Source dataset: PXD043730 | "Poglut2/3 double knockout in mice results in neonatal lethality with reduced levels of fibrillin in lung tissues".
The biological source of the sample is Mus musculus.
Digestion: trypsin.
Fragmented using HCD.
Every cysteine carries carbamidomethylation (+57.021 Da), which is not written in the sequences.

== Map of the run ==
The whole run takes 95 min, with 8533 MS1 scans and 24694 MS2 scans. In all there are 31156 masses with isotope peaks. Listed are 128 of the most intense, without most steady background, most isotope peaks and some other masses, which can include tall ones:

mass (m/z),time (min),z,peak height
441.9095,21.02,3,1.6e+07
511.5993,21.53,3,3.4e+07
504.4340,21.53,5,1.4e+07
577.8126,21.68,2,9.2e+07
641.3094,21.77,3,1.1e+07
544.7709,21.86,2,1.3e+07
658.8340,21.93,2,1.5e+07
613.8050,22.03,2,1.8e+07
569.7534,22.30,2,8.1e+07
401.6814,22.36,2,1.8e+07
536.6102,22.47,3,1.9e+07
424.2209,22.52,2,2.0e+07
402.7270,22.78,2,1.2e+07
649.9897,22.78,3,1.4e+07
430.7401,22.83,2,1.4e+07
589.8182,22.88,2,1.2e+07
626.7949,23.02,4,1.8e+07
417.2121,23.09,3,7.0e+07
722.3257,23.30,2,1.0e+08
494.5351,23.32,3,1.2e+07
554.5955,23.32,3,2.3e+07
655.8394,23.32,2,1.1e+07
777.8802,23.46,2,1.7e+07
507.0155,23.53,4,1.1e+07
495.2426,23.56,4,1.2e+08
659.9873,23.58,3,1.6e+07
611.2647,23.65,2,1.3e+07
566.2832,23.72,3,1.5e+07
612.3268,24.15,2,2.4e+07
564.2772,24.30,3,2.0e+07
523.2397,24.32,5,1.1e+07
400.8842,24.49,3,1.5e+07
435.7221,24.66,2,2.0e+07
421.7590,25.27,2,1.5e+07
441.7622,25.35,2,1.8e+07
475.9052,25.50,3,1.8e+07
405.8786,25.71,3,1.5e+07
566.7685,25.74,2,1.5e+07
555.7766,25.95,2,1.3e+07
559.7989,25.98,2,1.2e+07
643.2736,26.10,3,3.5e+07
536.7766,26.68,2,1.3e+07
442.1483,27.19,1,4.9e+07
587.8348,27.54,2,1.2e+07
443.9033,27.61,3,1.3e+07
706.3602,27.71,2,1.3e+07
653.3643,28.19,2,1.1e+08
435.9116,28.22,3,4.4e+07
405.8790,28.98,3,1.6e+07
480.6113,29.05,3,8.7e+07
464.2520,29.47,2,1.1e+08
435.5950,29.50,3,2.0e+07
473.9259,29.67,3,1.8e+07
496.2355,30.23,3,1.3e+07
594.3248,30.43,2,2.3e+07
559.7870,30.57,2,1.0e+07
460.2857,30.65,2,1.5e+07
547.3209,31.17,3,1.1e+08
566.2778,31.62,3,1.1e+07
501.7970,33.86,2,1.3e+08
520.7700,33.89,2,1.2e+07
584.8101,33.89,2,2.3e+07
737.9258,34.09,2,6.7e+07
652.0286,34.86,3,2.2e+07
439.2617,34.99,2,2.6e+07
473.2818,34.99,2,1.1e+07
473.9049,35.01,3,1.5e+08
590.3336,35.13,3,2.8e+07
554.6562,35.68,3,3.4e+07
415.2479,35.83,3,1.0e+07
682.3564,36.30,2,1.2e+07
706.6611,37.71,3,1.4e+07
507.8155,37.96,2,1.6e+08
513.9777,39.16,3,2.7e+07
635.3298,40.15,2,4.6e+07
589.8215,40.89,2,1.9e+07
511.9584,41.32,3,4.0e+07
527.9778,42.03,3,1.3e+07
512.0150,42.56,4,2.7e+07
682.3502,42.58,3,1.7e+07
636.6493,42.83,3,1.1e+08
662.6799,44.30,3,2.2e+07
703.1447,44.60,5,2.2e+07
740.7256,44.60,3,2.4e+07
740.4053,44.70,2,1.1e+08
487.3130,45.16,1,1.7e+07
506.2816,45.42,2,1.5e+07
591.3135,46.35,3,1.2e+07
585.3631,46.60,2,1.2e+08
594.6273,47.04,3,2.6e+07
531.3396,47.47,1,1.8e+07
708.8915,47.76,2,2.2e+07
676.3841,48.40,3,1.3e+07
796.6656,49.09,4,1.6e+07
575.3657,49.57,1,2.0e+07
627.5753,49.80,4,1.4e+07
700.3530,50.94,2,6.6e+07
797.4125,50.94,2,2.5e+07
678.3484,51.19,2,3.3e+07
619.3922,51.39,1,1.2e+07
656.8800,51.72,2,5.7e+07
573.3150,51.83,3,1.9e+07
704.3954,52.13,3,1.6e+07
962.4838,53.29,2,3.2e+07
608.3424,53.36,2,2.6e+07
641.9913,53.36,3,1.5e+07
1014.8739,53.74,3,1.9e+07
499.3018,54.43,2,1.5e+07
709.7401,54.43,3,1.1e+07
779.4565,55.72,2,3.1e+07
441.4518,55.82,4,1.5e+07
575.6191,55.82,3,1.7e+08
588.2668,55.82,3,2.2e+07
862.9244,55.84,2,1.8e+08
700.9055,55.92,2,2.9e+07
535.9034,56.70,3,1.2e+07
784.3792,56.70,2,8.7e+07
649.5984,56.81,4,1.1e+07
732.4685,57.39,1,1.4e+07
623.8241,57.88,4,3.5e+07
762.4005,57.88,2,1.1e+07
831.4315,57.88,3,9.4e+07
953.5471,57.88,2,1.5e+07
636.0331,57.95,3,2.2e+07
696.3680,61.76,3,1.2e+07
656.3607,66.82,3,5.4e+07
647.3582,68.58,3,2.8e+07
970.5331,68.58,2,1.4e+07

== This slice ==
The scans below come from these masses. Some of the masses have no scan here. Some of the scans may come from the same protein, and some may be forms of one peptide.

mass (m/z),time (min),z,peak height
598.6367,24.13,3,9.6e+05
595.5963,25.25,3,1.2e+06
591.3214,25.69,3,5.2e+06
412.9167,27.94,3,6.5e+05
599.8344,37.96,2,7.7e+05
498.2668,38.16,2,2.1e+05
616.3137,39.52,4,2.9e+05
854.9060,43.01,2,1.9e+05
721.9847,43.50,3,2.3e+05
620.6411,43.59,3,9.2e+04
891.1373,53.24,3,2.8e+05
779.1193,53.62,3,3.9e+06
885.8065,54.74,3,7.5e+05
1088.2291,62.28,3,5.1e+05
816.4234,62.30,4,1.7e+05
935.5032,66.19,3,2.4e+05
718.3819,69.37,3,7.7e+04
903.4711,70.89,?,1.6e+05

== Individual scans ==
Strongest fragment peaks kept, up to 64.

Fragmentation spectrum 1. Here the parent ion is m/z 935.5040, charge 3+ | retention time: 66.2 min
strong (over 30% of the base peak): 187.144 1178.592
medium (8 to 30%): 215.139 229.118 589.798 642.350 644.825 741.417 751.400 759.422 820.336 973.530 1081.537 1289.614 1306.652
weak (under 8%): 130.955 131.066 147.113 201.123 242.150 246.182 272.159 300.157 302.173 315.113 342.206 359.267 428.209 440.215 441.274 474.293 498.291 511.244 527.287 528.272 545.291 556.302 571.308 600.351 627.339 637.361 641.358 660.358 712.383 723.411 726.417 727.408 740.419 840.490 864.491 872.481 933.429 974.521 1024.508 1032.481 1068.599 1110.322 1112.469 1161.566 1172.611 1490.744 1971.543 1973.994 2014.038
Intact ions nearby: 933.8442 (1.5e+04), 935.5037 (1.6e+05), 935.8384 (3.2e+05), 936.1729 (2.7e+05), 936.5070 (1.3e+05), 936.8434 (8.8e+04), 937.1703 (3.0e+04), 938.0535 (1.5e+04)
Explained peaks:
147.113  y_1
187.144  a_2
201.123  IS internal
215.139  b_2
229.118  DL internal
242.150  IQ internal
246.182  y_2
272.159  SLA internal
300.157  IDA internal
302.173  b_3
315.113  PGC internal
359.267  y_3
441.274  VDLI internal
474.293  y_4
571.308  b_6-H2O
589.798  y_10(2+)
637.361  y_5
642.350  b_7-H2O
644.825  y_11-H2O(2+)
660.358  b_7
741.417  b_8-H2O
751.400  y_6
759.422  b_8
840.490  b_9-H2O
864.491  y_7
973.530  b_10
1024.508  y_8
1068.599  b_11-H2O
1081.537  y_9
1161.566  y_10-NH3
1178.592  y_10
1289.614  y_11-NH3
1306.652  y_11
Peptide matches:
- TISSSLAVVDLIDAIQPGCINYDLVK [very high]
Source protein: Plastin-3 (Pls3, Q99K51)

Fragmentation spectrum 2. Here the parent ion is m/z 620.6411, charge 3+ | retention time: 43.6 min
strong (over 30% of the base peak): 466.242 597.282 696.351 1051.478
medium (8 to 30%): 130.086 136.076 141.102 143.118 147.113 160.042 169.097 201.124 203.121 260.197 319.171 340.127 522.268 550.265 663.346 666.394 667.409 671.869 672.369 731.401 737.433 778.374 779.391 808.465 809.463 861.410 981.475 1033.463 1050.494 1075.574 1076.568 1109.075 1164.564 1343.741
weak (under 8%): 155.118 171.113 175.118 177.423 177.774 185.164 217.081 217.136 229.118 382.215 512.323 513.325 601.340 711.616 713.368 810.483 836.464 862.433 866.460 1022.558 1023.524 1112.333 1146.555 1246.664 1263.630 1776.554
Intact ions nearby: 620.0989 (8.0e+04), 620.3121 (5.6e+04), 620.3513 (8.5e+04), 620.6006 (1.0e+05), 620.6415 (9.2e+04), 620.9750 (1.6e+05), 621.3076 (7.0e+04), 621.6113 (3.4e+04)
Explained peaks:
143.118  GI-CO internal
171.113  GI internal
175.118  y_1
201.124  ID-CO internal
217.081  DT internal
229.118  ID internal
319.171  y_3
340.127  b_3
466.242  y_4
522.268  a_5
550.265  b_5
597.282  y_5
663.346  b_6
696.351  y_6
778.374  b_7
861.410  b_8-H2O
866.460  y_8
981.475  y_9
1033.463  b_10-H2O
1051.478  b_10
1146.555  b_11-H2O
1164.564  b_11
1263.630  b_12
Peptide matches:
- SDHPIIDTN[Deamidated]GIVMFGSR [very high]
Source protein: Collagen alpha-1(V) chain (Col5a1, O88207)

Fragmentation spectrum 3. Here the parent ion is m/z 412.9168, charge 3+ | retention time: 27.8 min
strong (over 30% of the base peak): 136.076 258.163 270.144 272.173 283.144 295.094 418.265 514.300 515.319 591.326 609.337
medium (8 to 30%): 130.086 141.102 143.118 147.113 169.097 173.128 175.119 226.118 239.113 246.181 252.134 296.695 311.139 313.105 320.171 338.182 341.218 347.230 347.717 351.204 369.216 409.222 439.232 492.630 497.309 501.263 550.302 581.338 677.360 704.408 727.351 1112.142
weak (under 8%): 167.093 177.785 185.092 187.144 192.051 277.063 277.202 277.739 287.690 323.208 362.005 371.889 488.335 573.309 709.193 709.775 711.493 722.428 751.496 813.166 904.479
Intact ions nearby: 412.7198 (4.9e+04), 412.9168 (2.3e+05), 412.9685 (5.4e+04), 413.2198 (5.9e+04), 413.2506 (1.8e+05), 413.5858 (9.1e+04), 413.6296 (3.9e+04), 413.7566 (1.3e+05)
Explained peaks:
130.086  y_1-NH3
141.102  PA-CO internal
147.113  y_1
169.097  PA internal
173.128  a_2
239.113  HT internal
246.181  y_2
252.134  PAT-H2O internal
258.163  y_5(2+)
270.144  PAT internal
320.171  b_3-H2O
338.182  b_3
347.230  y_3
369.216  PATV internal
409.222  HTLG internal
418.265  y_4
439.232  b_4
497.309  y_5-H2O
515.319  y_5
581.338  a_6
591.326  b_6-H2O
609.337  b_6
704.408  b_7-H2O
722.428  b_7
Peptide matches:
- SIHTLGLPATVK [very high]
Source protein: Stromelysin-1 (Mmp3, P28862)

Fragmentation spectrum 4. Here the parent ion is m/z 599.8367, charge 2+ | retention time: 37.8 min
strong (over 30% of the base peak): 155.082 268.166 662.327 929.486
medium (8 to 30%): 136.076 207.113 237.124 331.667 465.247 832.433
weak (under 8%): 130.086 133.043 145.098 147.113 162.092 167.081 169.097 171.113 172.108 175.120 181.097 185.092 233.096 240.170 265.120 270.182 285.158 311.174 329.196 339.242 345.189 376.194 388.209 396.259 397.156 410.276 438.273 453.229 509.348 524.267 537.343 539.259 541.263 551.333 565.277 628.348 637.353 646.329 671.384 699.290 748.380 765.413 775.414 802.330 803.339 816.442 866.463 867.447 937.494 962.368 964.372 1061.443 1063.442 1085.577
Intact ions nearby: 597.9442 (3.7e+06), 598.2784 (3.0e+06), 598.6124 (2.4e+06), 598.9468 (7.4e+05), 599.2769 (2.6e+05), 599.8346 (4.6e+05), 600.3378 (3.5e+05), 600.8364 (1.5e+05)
Explained peaks:
136.076  immonium Y
155.082  PG internal
171.113  b_2
175.120  y_1
268.166  PGL internal
270.182  b_3
311.174  GVPG internal
331.667  y_6(2+)
345.189  y_3
388.209  y_7(2+)
465.247  y_9(2+)
509.348  a_6
537.343  b_6
565.277  y_5
662.327  y_6
775.414  y_7
832.433  y_8
929.486  y_9
1085.577  y_11
Peptide matches:
- LGVPGLPGYP[Oxidation]GR [moderate]
Source protein: Collagen alpha-1(V) chain (Col5a1, O88207) (or a close relative), if the peptide is right

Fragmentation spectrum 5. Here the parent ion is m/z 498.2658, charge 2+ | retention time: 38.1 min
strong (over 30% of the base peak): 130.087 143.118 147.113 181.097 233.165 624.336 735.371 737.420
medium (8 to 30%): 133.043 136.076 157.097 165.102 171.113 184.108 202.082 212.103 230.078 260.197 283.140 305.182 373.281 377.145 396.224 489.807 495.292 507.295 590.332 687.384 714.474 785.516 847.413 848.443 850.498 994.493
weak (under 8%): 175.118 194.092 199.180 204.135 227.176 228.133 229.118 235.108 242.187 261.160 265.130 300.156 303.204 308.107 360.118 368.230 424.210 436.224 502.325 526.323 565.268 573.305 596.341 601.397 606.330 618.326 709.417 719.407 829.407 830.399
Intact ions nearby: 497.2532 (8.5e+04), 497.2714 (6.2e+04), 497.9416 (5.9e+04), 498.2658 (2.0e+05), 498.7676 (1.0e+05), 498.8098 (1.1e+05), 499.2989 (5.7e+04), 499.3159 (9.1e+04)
Explained peaks:
130.087  y_1-NH3
147.113  y_1
204.135  y_2
233.165  a_2
261.160  b_2
283.140  y_5(2+)
300.156  GLE internal
305.182  y_3
436.224  y_4
565.268  y_5
735.371  y_7
Peptide matches:
- FLGLEMTGK [very high]
Source protein: Stromelysin-1 (Mmp3, P28862) (or a close relative)

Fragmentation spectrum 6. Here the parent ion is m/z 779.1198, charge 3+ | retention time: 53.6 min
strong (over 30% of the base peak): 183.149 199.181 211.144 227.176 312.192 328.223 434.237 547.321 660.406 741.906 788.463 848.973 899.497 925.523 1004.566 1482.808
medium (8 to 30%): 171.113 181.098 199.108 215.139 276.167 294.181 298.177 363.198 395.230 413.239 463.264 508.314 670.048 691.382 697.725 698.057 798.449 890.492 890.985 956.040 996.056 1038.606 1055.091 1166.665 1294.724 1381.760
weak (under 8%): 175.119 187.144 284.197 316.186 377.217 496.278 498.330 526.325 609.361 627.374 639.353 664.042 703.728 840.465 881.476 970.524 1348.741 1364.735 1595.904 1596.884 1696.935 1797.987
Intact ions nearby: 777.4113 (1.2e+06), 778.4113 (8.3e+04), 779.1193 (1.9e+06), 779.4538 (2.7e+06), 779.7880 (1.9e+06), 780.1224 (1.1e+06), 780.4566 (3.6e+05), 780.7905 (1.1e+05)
Explained peaks:
171.113  TP-CO internal
175.119  y_1
181.098  TP-H2O internal
183.149  PI-CO internal
187.144  LT-CO internal
199.108  TP internal
199.181  a_2
211.144  PI internal
215.139  LT internal
227.176  b_2
276.167  y_2
294.181  LTP-H2O internal
298.177  ITT-H2O internal
312.192  LTP internal
316.186  ITT internal
328.223  b_3
363.198  y_3
413.239  TPIT internal
434.237  y_4
463.264  y_8(2+)
526.325  PITTL internal
547.321  y_5
627.374  PITTLT internal
639.353  y_11-NH3(2+)
660.406  y_6
670.048  y_18(3+)
691.382  y_12(2+)
703.728  y_19(3+)
741.906  y_13(2+)
788.463  y_7
798.449  y_14(2+)
840.465  y_15-NH3(2+)
848.973  y_15(2+)
890.492  y_16-H2O(2+)
890.985  y_16-NH3(2+)
899.497  y_16(2+)
925.523  y_8
956.040  y_17(2+)
996.056  y_18-NH3(2+)
1004.566  y_18(2+)
1038.606  y_9
1055.091  y_19(2+)
1166.665  y_10
1294.724  y_11
1364.735  y_12-NH3
1381.760  y_12
1482.808  y_13
1696.935  y_15
1797.987  y_16
Peptide matches:
- LLTPITTLTSQQIHQILASTR [very high]
Source protein: Collagen alpha-3(VI) chain (Col6a3, E9PWQ3)

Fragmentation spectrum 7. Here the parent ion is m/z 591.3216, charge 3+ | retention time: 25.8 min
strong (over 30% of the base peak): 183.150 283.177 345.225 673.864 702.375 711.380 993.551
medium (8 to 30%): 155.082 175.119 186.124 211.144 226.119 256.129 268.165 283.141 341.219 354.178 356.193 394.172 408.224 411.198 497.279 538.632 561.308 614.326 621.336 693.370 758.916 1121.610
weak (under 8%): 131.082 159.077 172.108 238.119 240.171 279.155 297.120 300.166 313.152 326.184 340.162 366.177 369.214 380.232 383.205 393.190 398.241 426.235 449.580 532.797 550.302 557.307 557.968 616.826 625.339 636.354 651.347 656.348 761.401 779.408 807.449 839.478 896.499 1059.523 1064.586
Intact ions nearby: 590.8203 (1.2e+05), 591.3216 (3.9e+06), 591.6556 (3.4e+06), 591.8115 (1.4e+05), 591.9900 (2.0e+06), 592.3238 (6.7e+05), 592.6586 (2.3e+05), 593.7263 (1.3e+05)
Explained peaks:
131.082  a_2
155.082  GP internal
159.077  b_2
175.119  y_1
183.150  PI-CO internal
186.124  GK internal
211.144  PI internal
226.119  PQ internal
238.119  b_3-H2O
256.129  b_3
268.165  GPI internal
279.155  y_5(2+)
283.141  GPQ internal
283.177  PGK internal
340.162  GPQG internal
341.219  a_4
345.225  y_3
354.178  PQGA internal
356.193  y_7(2+)
369.214  b_4
380.232  PGKP internal
398.241  a_5
408.224  b_5-H2O
426.235  b_5
497.279  y_10(2+)
532.797  y_11(2+)
538.632  y_17(3+)
550.302  PIGPQG internal
557.307  y_5
561.308  y_12(2+)
614.326  y_6
616.826  y_13-NH3(2+)
625.339  y_13(2+)
651.347  b_7
673.864  y_14(2+)
693.370  y_7-H2O
702.375  y_15(2+)
711.380  y_7
758.916  y_16(2+)
761.401  b_9-H2O
779.408  b_9
807.449  y_17(2+)
839.478  y_8
896.499  y_9
993.551  y_10
1064.586  y_11
1121.610  y_12
Peptide matches:
- TGPIGPQGAPGKPGPDGLR [very high]
Source protein: Collagen alpha-1(V) chain (Col5a1, O88207)

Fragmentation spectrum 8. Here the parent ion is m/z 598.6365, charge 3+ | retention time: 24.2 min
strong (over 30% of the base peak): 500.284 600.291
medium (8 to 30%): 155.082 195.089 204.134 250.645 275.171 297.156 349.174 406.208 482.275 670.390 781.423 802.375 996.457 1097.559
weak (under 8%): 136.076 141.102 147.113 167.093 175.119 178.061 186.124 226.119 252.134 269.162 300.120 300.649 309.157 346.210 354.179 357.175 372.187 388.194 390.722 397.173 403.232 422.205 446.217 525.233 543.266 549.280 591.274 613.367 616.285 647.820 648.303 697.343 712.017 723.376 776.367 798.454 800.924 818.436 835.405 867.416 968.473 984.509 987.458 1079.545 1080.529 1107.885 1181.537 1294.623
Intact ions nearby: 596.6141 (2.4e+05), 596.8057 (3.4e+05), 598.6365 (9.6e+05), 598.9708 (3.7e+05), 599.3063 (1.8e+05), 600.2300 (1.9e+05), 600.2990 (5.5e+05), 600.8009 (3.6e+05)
Explained peaks:
147.113  y_1
155.082  PG internal
167.093  a_2
186.124  y_2-H2O
195.089  b_2
204.134  y_2
226.119  PGA internal
250.645  y_6(2+)
252.134  PGP internal
275.171  y_3
297.156  PGAA internal
300.120  P[Oxidation]GE internal
300.649  b_7(2+)
309.157  GPPG internal
346.210  y_4
349.174  b_8(2+)
354.179  PGAAG internal
397.173  PP[Oxidation]GE internal
403.232  y_5
406.208  PGPPG internal
422.205  PGPP[Oxidation]G internal
446.217  b_5
500.284  y_6
525.233  PP[Oxidation]GEQ internal
543.266  b_6
549.280  y_12(2+)
591.274  b_13(2+)
600.291  b_7
613.367  y_7
647.820  b_14(2+)
670.390  y_8
697.343  b_8
723.376  y_16(2+)
781.423  y_9-NH3
798.454  y_9
867.416  b_10
984.509  y_11
996.457  b_11
1079.545  y_12-H2O
1080.529  y_12-NH3
1097.559  y_12
1181.537  b_13
1294.623  b_14
Peptide matches:
- GHPGPPGPP[Oxidation]GEQGLPGAAGK [high]
Source protein: Collagen alpha-1(V) chain (Col5a1, O88207) (or a close relative)

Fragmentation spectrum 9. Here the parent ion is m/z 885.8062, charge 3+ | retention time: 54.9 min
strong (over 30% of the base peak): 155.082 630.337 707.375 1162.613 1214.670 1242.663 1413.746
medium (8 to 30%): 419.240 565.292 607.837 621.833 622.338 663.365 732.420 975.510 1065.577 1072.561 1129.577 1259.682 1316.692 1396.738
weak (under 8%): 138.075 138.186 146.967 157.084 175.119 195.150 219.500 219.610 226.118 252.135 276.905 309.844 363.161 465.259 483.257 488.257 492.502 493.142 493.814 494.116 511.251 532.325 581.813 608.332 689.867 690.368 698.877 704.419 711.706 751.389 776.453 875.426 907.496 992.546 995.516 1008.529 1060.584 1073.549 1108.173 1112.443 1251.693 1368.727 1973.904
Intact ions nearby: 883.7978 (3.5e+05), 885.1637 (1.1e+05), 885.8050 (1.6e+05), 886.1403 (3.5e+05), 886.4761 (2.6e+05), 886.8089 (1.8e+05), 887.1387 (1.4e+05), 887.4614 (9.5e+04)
Explained peaks:
155.082  b_2
175.119  y_1
226.118  PGA internal
252.135  b_3
419.240  y_3
465.259  b_5
511.251  PGADGL internal
532.325  y_4
565.292  b_13(2+)
581.813  y_10(2+)
621.833  b_14(2+)
622.338  b_14(2+) M+1
630.337  y_11(2+)
663.365  y_5
689.867  b_16-H2O(2+)
690.368  b_16-NH3(2+)
698.877  b_16(2+)
704.419  a_8
707.375  y_13(2+)
732.420  b_8
776.453  y_6
907.496  y_7
1008.529  y_8
1065.577  y_9
1072.561  b_12
1129.577  b_13
1162.613  y_10
1214.670  a_14
1242.663  b_14
1259.682  y_11
1316.692  y_12
1396.738  b_16
1413.746  y_13
Peptide matches:
- GPPGRPGLPGADGLPGPPGTMLMLPFR [very high]
Source protein: Collagen alpha-1(V) chain (Col5a1, O88207) (or a close relative)

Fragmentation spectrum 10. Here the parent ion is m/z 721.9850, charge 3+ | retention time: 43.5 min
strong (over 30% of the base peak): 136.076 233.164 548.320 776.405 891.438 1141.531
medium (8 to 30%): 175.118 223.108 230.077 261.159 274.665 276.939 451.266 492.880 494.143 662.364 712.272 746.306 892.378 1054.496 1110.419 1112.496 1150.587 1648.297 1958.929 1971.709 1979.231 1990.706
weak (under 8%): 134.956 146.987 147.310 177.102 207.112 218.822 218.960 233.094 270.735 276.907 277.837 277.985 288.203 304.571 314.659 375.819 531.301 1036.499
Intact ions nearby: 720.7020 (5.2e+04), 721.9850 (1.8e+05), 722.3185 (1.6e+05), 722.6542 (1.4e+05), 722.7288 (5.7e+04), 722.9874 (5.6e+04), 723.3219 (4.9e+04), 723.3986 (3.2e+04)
Explained peaks:
136.076  immonium Y
175.118  y_1
230.077  ND internal
233.164  a_2
261.159  b_2
274.665  y_4(2+)
288.203  y_2
451.266  y_3
531.301  y_4-NH3
548.320  y_4
662.364  y_5
746.306  b_7-NH3
776.405  y_6
891.438  y_7
892.378  b_8
1036.499  y_8-H2O
1054.496  y_8
1141.531  y_9
Peptide matches:
- FLGSNDEEMSYDNNPYIR [very high]
Source protein: Collagen alpha-1(V) chain (Col5a1, O88207)

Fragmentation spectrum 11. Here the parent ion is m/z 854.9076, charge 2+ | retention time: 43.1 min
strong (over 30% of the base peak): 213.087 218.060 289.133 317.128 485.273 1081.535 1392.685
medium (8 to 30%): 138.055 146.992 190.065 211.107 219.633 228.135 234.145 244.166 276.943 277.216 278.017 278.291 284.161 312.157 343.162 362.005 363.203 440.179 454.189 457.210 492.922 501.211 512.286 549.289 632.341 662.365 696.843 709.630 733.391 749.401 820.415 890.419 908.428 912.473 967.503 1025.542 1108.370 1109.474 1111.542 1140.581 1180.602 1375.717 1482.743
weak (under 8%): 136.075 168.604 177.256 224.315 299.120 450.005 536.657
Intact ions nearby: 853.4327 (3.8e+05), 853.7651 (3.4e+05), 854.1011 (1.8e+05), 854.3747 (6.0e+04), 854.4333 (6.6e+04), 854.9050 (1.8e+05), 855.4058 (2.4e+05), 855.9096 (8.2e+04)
Explained peaks:
190.065  a_2
213.087  PD internal
218.060  b_2
244.166  y_2
289.133  a_3
299.120  b_3-H2O
312.157  VPD internal
317.128  b_3
485.273  y_5
632.341  y_6
696.843  y_14(2+)
733.391  y_7
820.415  y_8
1081.535  y_11
1180.602  y_12
1392.685  y_14
Peptide matches:
- CGVPDVGGFSTFPGSPK [very high]
Source protein: Stromelysin-1 (Mmp3, P28862) (or a close relative)

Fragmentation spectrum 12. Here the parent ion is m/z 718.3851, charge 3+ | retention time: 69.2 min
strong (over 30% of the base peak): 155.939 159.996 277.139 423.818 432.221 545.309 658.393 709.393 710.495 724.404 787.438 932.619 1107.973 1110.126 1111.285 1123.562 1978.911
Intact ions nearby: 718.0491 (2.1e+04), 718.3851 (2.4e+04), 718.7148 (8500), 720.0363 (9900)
Explained peaks:
432.221  y_4
545.309  y_5
658.393  y_6
787.438  y_7
1123.562  b_9
Peptide matches:
- LDFLETQLYELEILAADR at M+1 [high]
Source protein: FAT atypical cadherin 1 (Fat1, A0A1L1SQU7)

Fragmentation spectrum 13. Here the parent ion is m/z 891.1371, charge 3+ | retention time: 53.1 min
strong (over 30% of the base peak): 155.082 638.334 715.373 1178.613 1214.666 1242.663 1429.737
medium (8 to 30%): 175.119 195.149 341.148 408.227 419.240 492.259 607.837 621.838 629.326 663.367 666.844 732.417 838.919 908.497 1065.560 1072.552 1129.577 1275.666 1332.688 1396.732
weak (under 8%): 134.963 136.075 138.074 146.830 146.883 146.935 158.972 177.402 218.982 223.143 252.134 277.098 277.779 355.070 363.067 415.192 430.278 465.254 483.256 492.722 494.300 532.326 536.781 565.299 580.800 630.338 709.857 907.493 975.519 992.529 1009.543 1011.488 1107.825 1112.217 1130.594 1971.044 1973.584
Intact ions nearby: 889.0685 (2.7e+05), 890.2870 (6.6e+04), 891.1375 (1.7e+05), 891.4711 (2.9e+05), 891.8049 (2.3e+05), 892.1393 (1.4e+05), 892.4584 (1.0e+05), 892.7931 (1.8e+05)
Compared with scan 9, the neutral mass is about 15.99 Da heavier. Shared peaks include that scan's b_14(2+), b_16, y_1, y_3, y_4, y_5, y_7 and y_9. Shifted by that mass, divided by the ion's charge: that scan's y_10 to 1178.613, y_11 to 1275.666, y_11(2+) to 638.334, y_12 to 1332.688, y_13 to 1429.737.
Explained peaks:
155.082  b_2
175.119  y_1
252.134  b_3
341.148  PGAD internal
419.240  y_3
465.254  b_5
532.326  y_4
536.781  b_12(2+)
565.299  b_13(2+)
580.800  y_10-H2O(2+)
621.838  b_14(2+)
629.326  y_11-H2O(2+)
638.334  y_11(2+)
663.367  y_5
666.844  y_12(2+)
715.373  y_13(2+)
732.417  b_8
907.493  y_7
1065.560  y_9
1072.552  b_12
1129.577  b_13
1178.613  y_10
1214.666  a_14
1242.663  b_14
1275.666  y_11
1332.688  y_12
1396.732  b_16
1429.737  y_13
Peptide matches:
- GPPGRPGLPGADGLPGPP[Oxidation]GTMLMLPFR [low]
- GPPGRPGLPGADGLPGPPGTM[Oxidation]LMLPFR [very low]
Source protein: Collagen alpha-1(V) chain (Col5a1, O88207) (or a close relative)

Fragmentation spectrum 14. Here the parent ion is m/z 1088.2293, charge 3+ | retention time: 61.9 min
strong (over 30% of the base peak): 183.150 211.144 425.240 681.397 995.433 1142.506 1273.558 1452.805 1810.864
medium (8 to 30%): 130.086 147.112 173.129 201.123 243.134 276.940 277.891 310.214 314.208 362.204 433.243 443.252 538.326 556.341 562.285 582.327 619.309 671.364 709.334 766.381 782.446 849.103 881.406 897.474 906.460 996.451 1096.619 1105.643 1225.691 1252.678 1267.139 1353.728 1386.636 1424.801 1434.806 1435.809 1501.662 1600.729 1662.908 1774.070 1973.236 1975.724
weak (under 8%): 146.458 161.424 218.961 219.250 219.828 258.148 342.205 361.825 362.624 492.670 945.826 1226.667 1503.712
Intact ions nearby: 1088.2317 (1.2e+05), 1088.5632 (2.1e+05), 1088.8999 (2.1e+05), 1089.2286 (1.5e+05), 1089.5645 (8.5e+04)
Explained peaks:
130.086  y_1-NH3
147.112  y_1
173.129  a_2
183.150  PI-CO internal
201.123  b_2
211.144  PI internal
243.134  LE internal
258.148  y_2-NH3
310.214  VPI internal
314.208  b_3
342.205  VLE internal
362.204  y_3
425.240  b_4-H2O
433.243  y_4
443.252  b_4
538.326  b_5-H2O
556.341  b_5
562.285  y_5
582.327  PKVEQ internal
619.309  y_6
671.364  b_6
681.397  PKVEQV internal
766.381  y_7
881.406  y_8
995.433  y_9
1096.619  b_10
1142.506  y_10
1225.691  b_11
1273.558  y_11
1353.728  b_12
1386.636  y_12
1424.801  a_13
1434.806  b_13-H2O
1435.809  b_13-H2O M+1
1452.805  b_13
1501.662  y_13
1600.729  y_14
1662.908  b_15
1810.864  y_16
Peptide matches:
- TVLEIDTPKVEQVPIVDIMFNDFGEASQK [very high]
Source protein: Collagen alpha-1(V) chain (Col5a1, O88207)

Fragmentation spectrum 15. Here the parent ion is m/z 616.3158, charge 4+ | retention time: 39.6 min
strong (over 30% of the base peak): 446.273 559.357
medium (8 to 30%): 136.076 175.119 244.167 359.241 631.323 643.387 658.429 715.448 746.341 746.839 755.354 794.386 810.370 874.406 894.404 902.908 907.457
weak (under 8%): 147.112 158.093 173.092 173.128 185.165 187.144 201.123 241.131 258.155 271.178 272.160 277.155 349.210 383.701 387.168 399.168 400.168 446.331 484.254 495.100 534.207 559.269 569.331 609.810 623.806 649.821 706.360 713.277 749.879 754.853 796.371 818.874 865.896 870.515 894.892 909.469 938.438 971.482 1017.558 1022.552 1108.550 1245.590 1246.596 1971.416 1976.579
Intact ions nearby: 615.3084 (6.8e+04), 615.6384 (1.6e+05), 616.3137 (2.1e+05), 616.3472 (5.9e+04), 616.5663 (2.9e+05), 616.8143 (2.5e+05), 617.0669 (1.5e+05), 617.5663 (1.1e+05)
Explained peaks:
136.076  immonium Y
158.093  y_1-NH3
173.128  IS-CO internal
175.119  y_1
201.123  IS internal
241.131  b_2-NH3
258.155  b_2
271.178  y_2-NH3
272.160  ISA internal
277.155  YL internal
359.241  y_3
446.273  y_4
484.254  b_4
559.357  y_5
631.323  b_5
658.429  y_6
715.448  y_7
746.341  b_12(2+)
746.839  b_12(2+) M+1
794.386  b_6
810.370  b_13(2+)
865.896  b_14-NH3(2+)
874.406  b_14(2+)
894.404  b_15-NH3(2+)
902.908  b_15(2+)
1108.550  b_9
1245.590  b_10
1246.596  b_10 M+1
Peptide matches:
- TRPEFYLNSHMDQQGVISAIR [very high]
Source protein: Collagen alpha-3(VI) chain (Col6a3, E9PWQ3)

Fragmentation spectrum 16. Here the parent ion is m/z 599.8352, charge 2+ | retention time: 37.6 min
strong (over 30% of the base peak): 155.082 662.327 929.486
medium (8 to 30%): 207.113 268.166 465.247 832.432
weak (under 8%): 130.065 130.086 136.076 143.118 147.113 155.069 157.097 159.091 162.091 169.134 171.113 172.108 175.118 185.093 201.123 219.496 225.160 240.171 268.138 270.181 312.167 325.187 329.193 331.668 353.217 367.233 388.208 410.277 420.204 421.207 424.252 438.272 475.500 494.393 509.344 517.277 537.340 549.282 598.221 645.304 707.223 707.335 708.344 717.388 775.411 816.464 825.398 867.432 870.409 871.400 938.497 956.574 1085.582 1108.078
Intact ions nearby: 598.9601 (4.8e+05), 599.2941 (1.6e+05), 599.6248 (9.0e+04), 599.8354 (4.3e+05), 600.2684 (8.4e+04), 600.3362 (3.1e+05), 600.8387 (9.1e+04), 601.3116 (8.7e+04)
Explained peaks:
136.076  immonium Y
143.118  a_2
155.082  PG internal
157.097  GV internal
171.113  b_2
175.118  y_1
268.166  PGL internal
270.181  b_3
312.167  y_3-NH3
329.193  y_3
331.668  y_6(2+)
367.233  b_4
388.208  y_7(2+)
424.252  b_5
465.247  y_9(2+)
509.344  a_6
537.340  b_6
549.282  y_5
645.304  y_6-NH3
662.327  y_6
775.411  y_7
832.432  y_8
929.486  y_9
1085.582  y_11
Peptide matches:
- LGVPGLP[Oxidation]GYPGR [high]
Source protein: Collagen alpha-1(V) chain (Col5a1, O88207) (or a close relative)

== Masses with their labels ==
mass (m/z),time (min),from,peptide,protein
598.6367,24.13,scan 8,GHPGPPGPP[Oxidation]GEQGLPGAAGK,Col5a1 (or a close relative)
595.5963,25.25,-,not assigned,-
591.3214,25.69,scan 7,TGPIGPQGAPGKPGPDGLR,Col5a1
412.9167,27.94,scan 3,SIHTLGLPATVK,Mmp3
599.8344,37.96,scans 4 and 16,LGVPGLP[Oxidation]GYPGR,Col5a1 (or a close relative)
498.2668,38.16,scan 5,FLGLEMTGK,Mmp3 (or a close relative)
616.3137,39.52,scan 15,TRPEFYLNSHMDQQGVISAIR,Col6a3
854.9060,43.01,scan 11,CGVPDVGGFSTFPGSPK,Mmp3 (or a close relative)
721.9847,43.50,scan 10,FLGSNDEEMSYDNNPYIR,Col5a1
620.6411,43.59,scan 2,SDHPIIDTN[Deamidated]GIVMFGSR,Col5a1
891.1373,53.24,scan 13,GPPGRPGLPGADGLPGPP[Oxidation]GTMLMLPFR (site uncertain),Col5a1 (or a close relative)
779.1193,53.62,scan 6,LLTPITTLTSQQIHQILASTR,Col6a3
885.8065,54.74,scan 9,GPPGRPGLPGADGLPGPPGTMLMLPFR,Col5a1 (or a close relative)
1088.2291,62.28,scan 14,TVLEIDTPKVEQVPIVDIMFNDFGEASQK,Col5a1
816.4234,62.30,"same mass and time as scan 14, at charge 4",TVLEIDTPKVEQVPIVDIMFNDFGEASQK,Col5a1
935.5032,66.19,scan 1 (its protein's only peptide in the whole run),TISSSLAVVDLIDAIQPGCINYDLVK,Pls3 (rests on one peptide)
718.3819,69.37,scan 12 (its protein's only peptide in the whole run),LDFLETQLYELEILAADR at M+1,Fat1 (rests on one peptide)
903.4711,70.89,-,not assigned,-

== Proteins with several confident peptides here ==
- Scans 2, 7, 8, 9, 10, 13, 14 and 16: 7 peptides of Collagen alpha-1(V) chain (Col5a1, O88207). These scans cover residues 194-210, 499-525, 867-878, 1015-1034, 1422-1440, 1766-1783 and 1798-1826 of its 1838 residues. 3 of the peptides could also come from a close relative. Scan 4 may belong here too.
- Scans 3, 5 and 11: 3 peptides of Stromelysin-1 (Mmp3, P28862). These scans cover residues 70-78, 92-108 and 375-386 of its 477 residues. 2 of the peptides could also come from a close relative.
- Scans 6 and 15: 2 peptides of Collagen alpha-3(VI) chain (Col6a3, E9PWQ3). These scans cover residues 1073-1093 and 1401-1421 of its 3284 residues.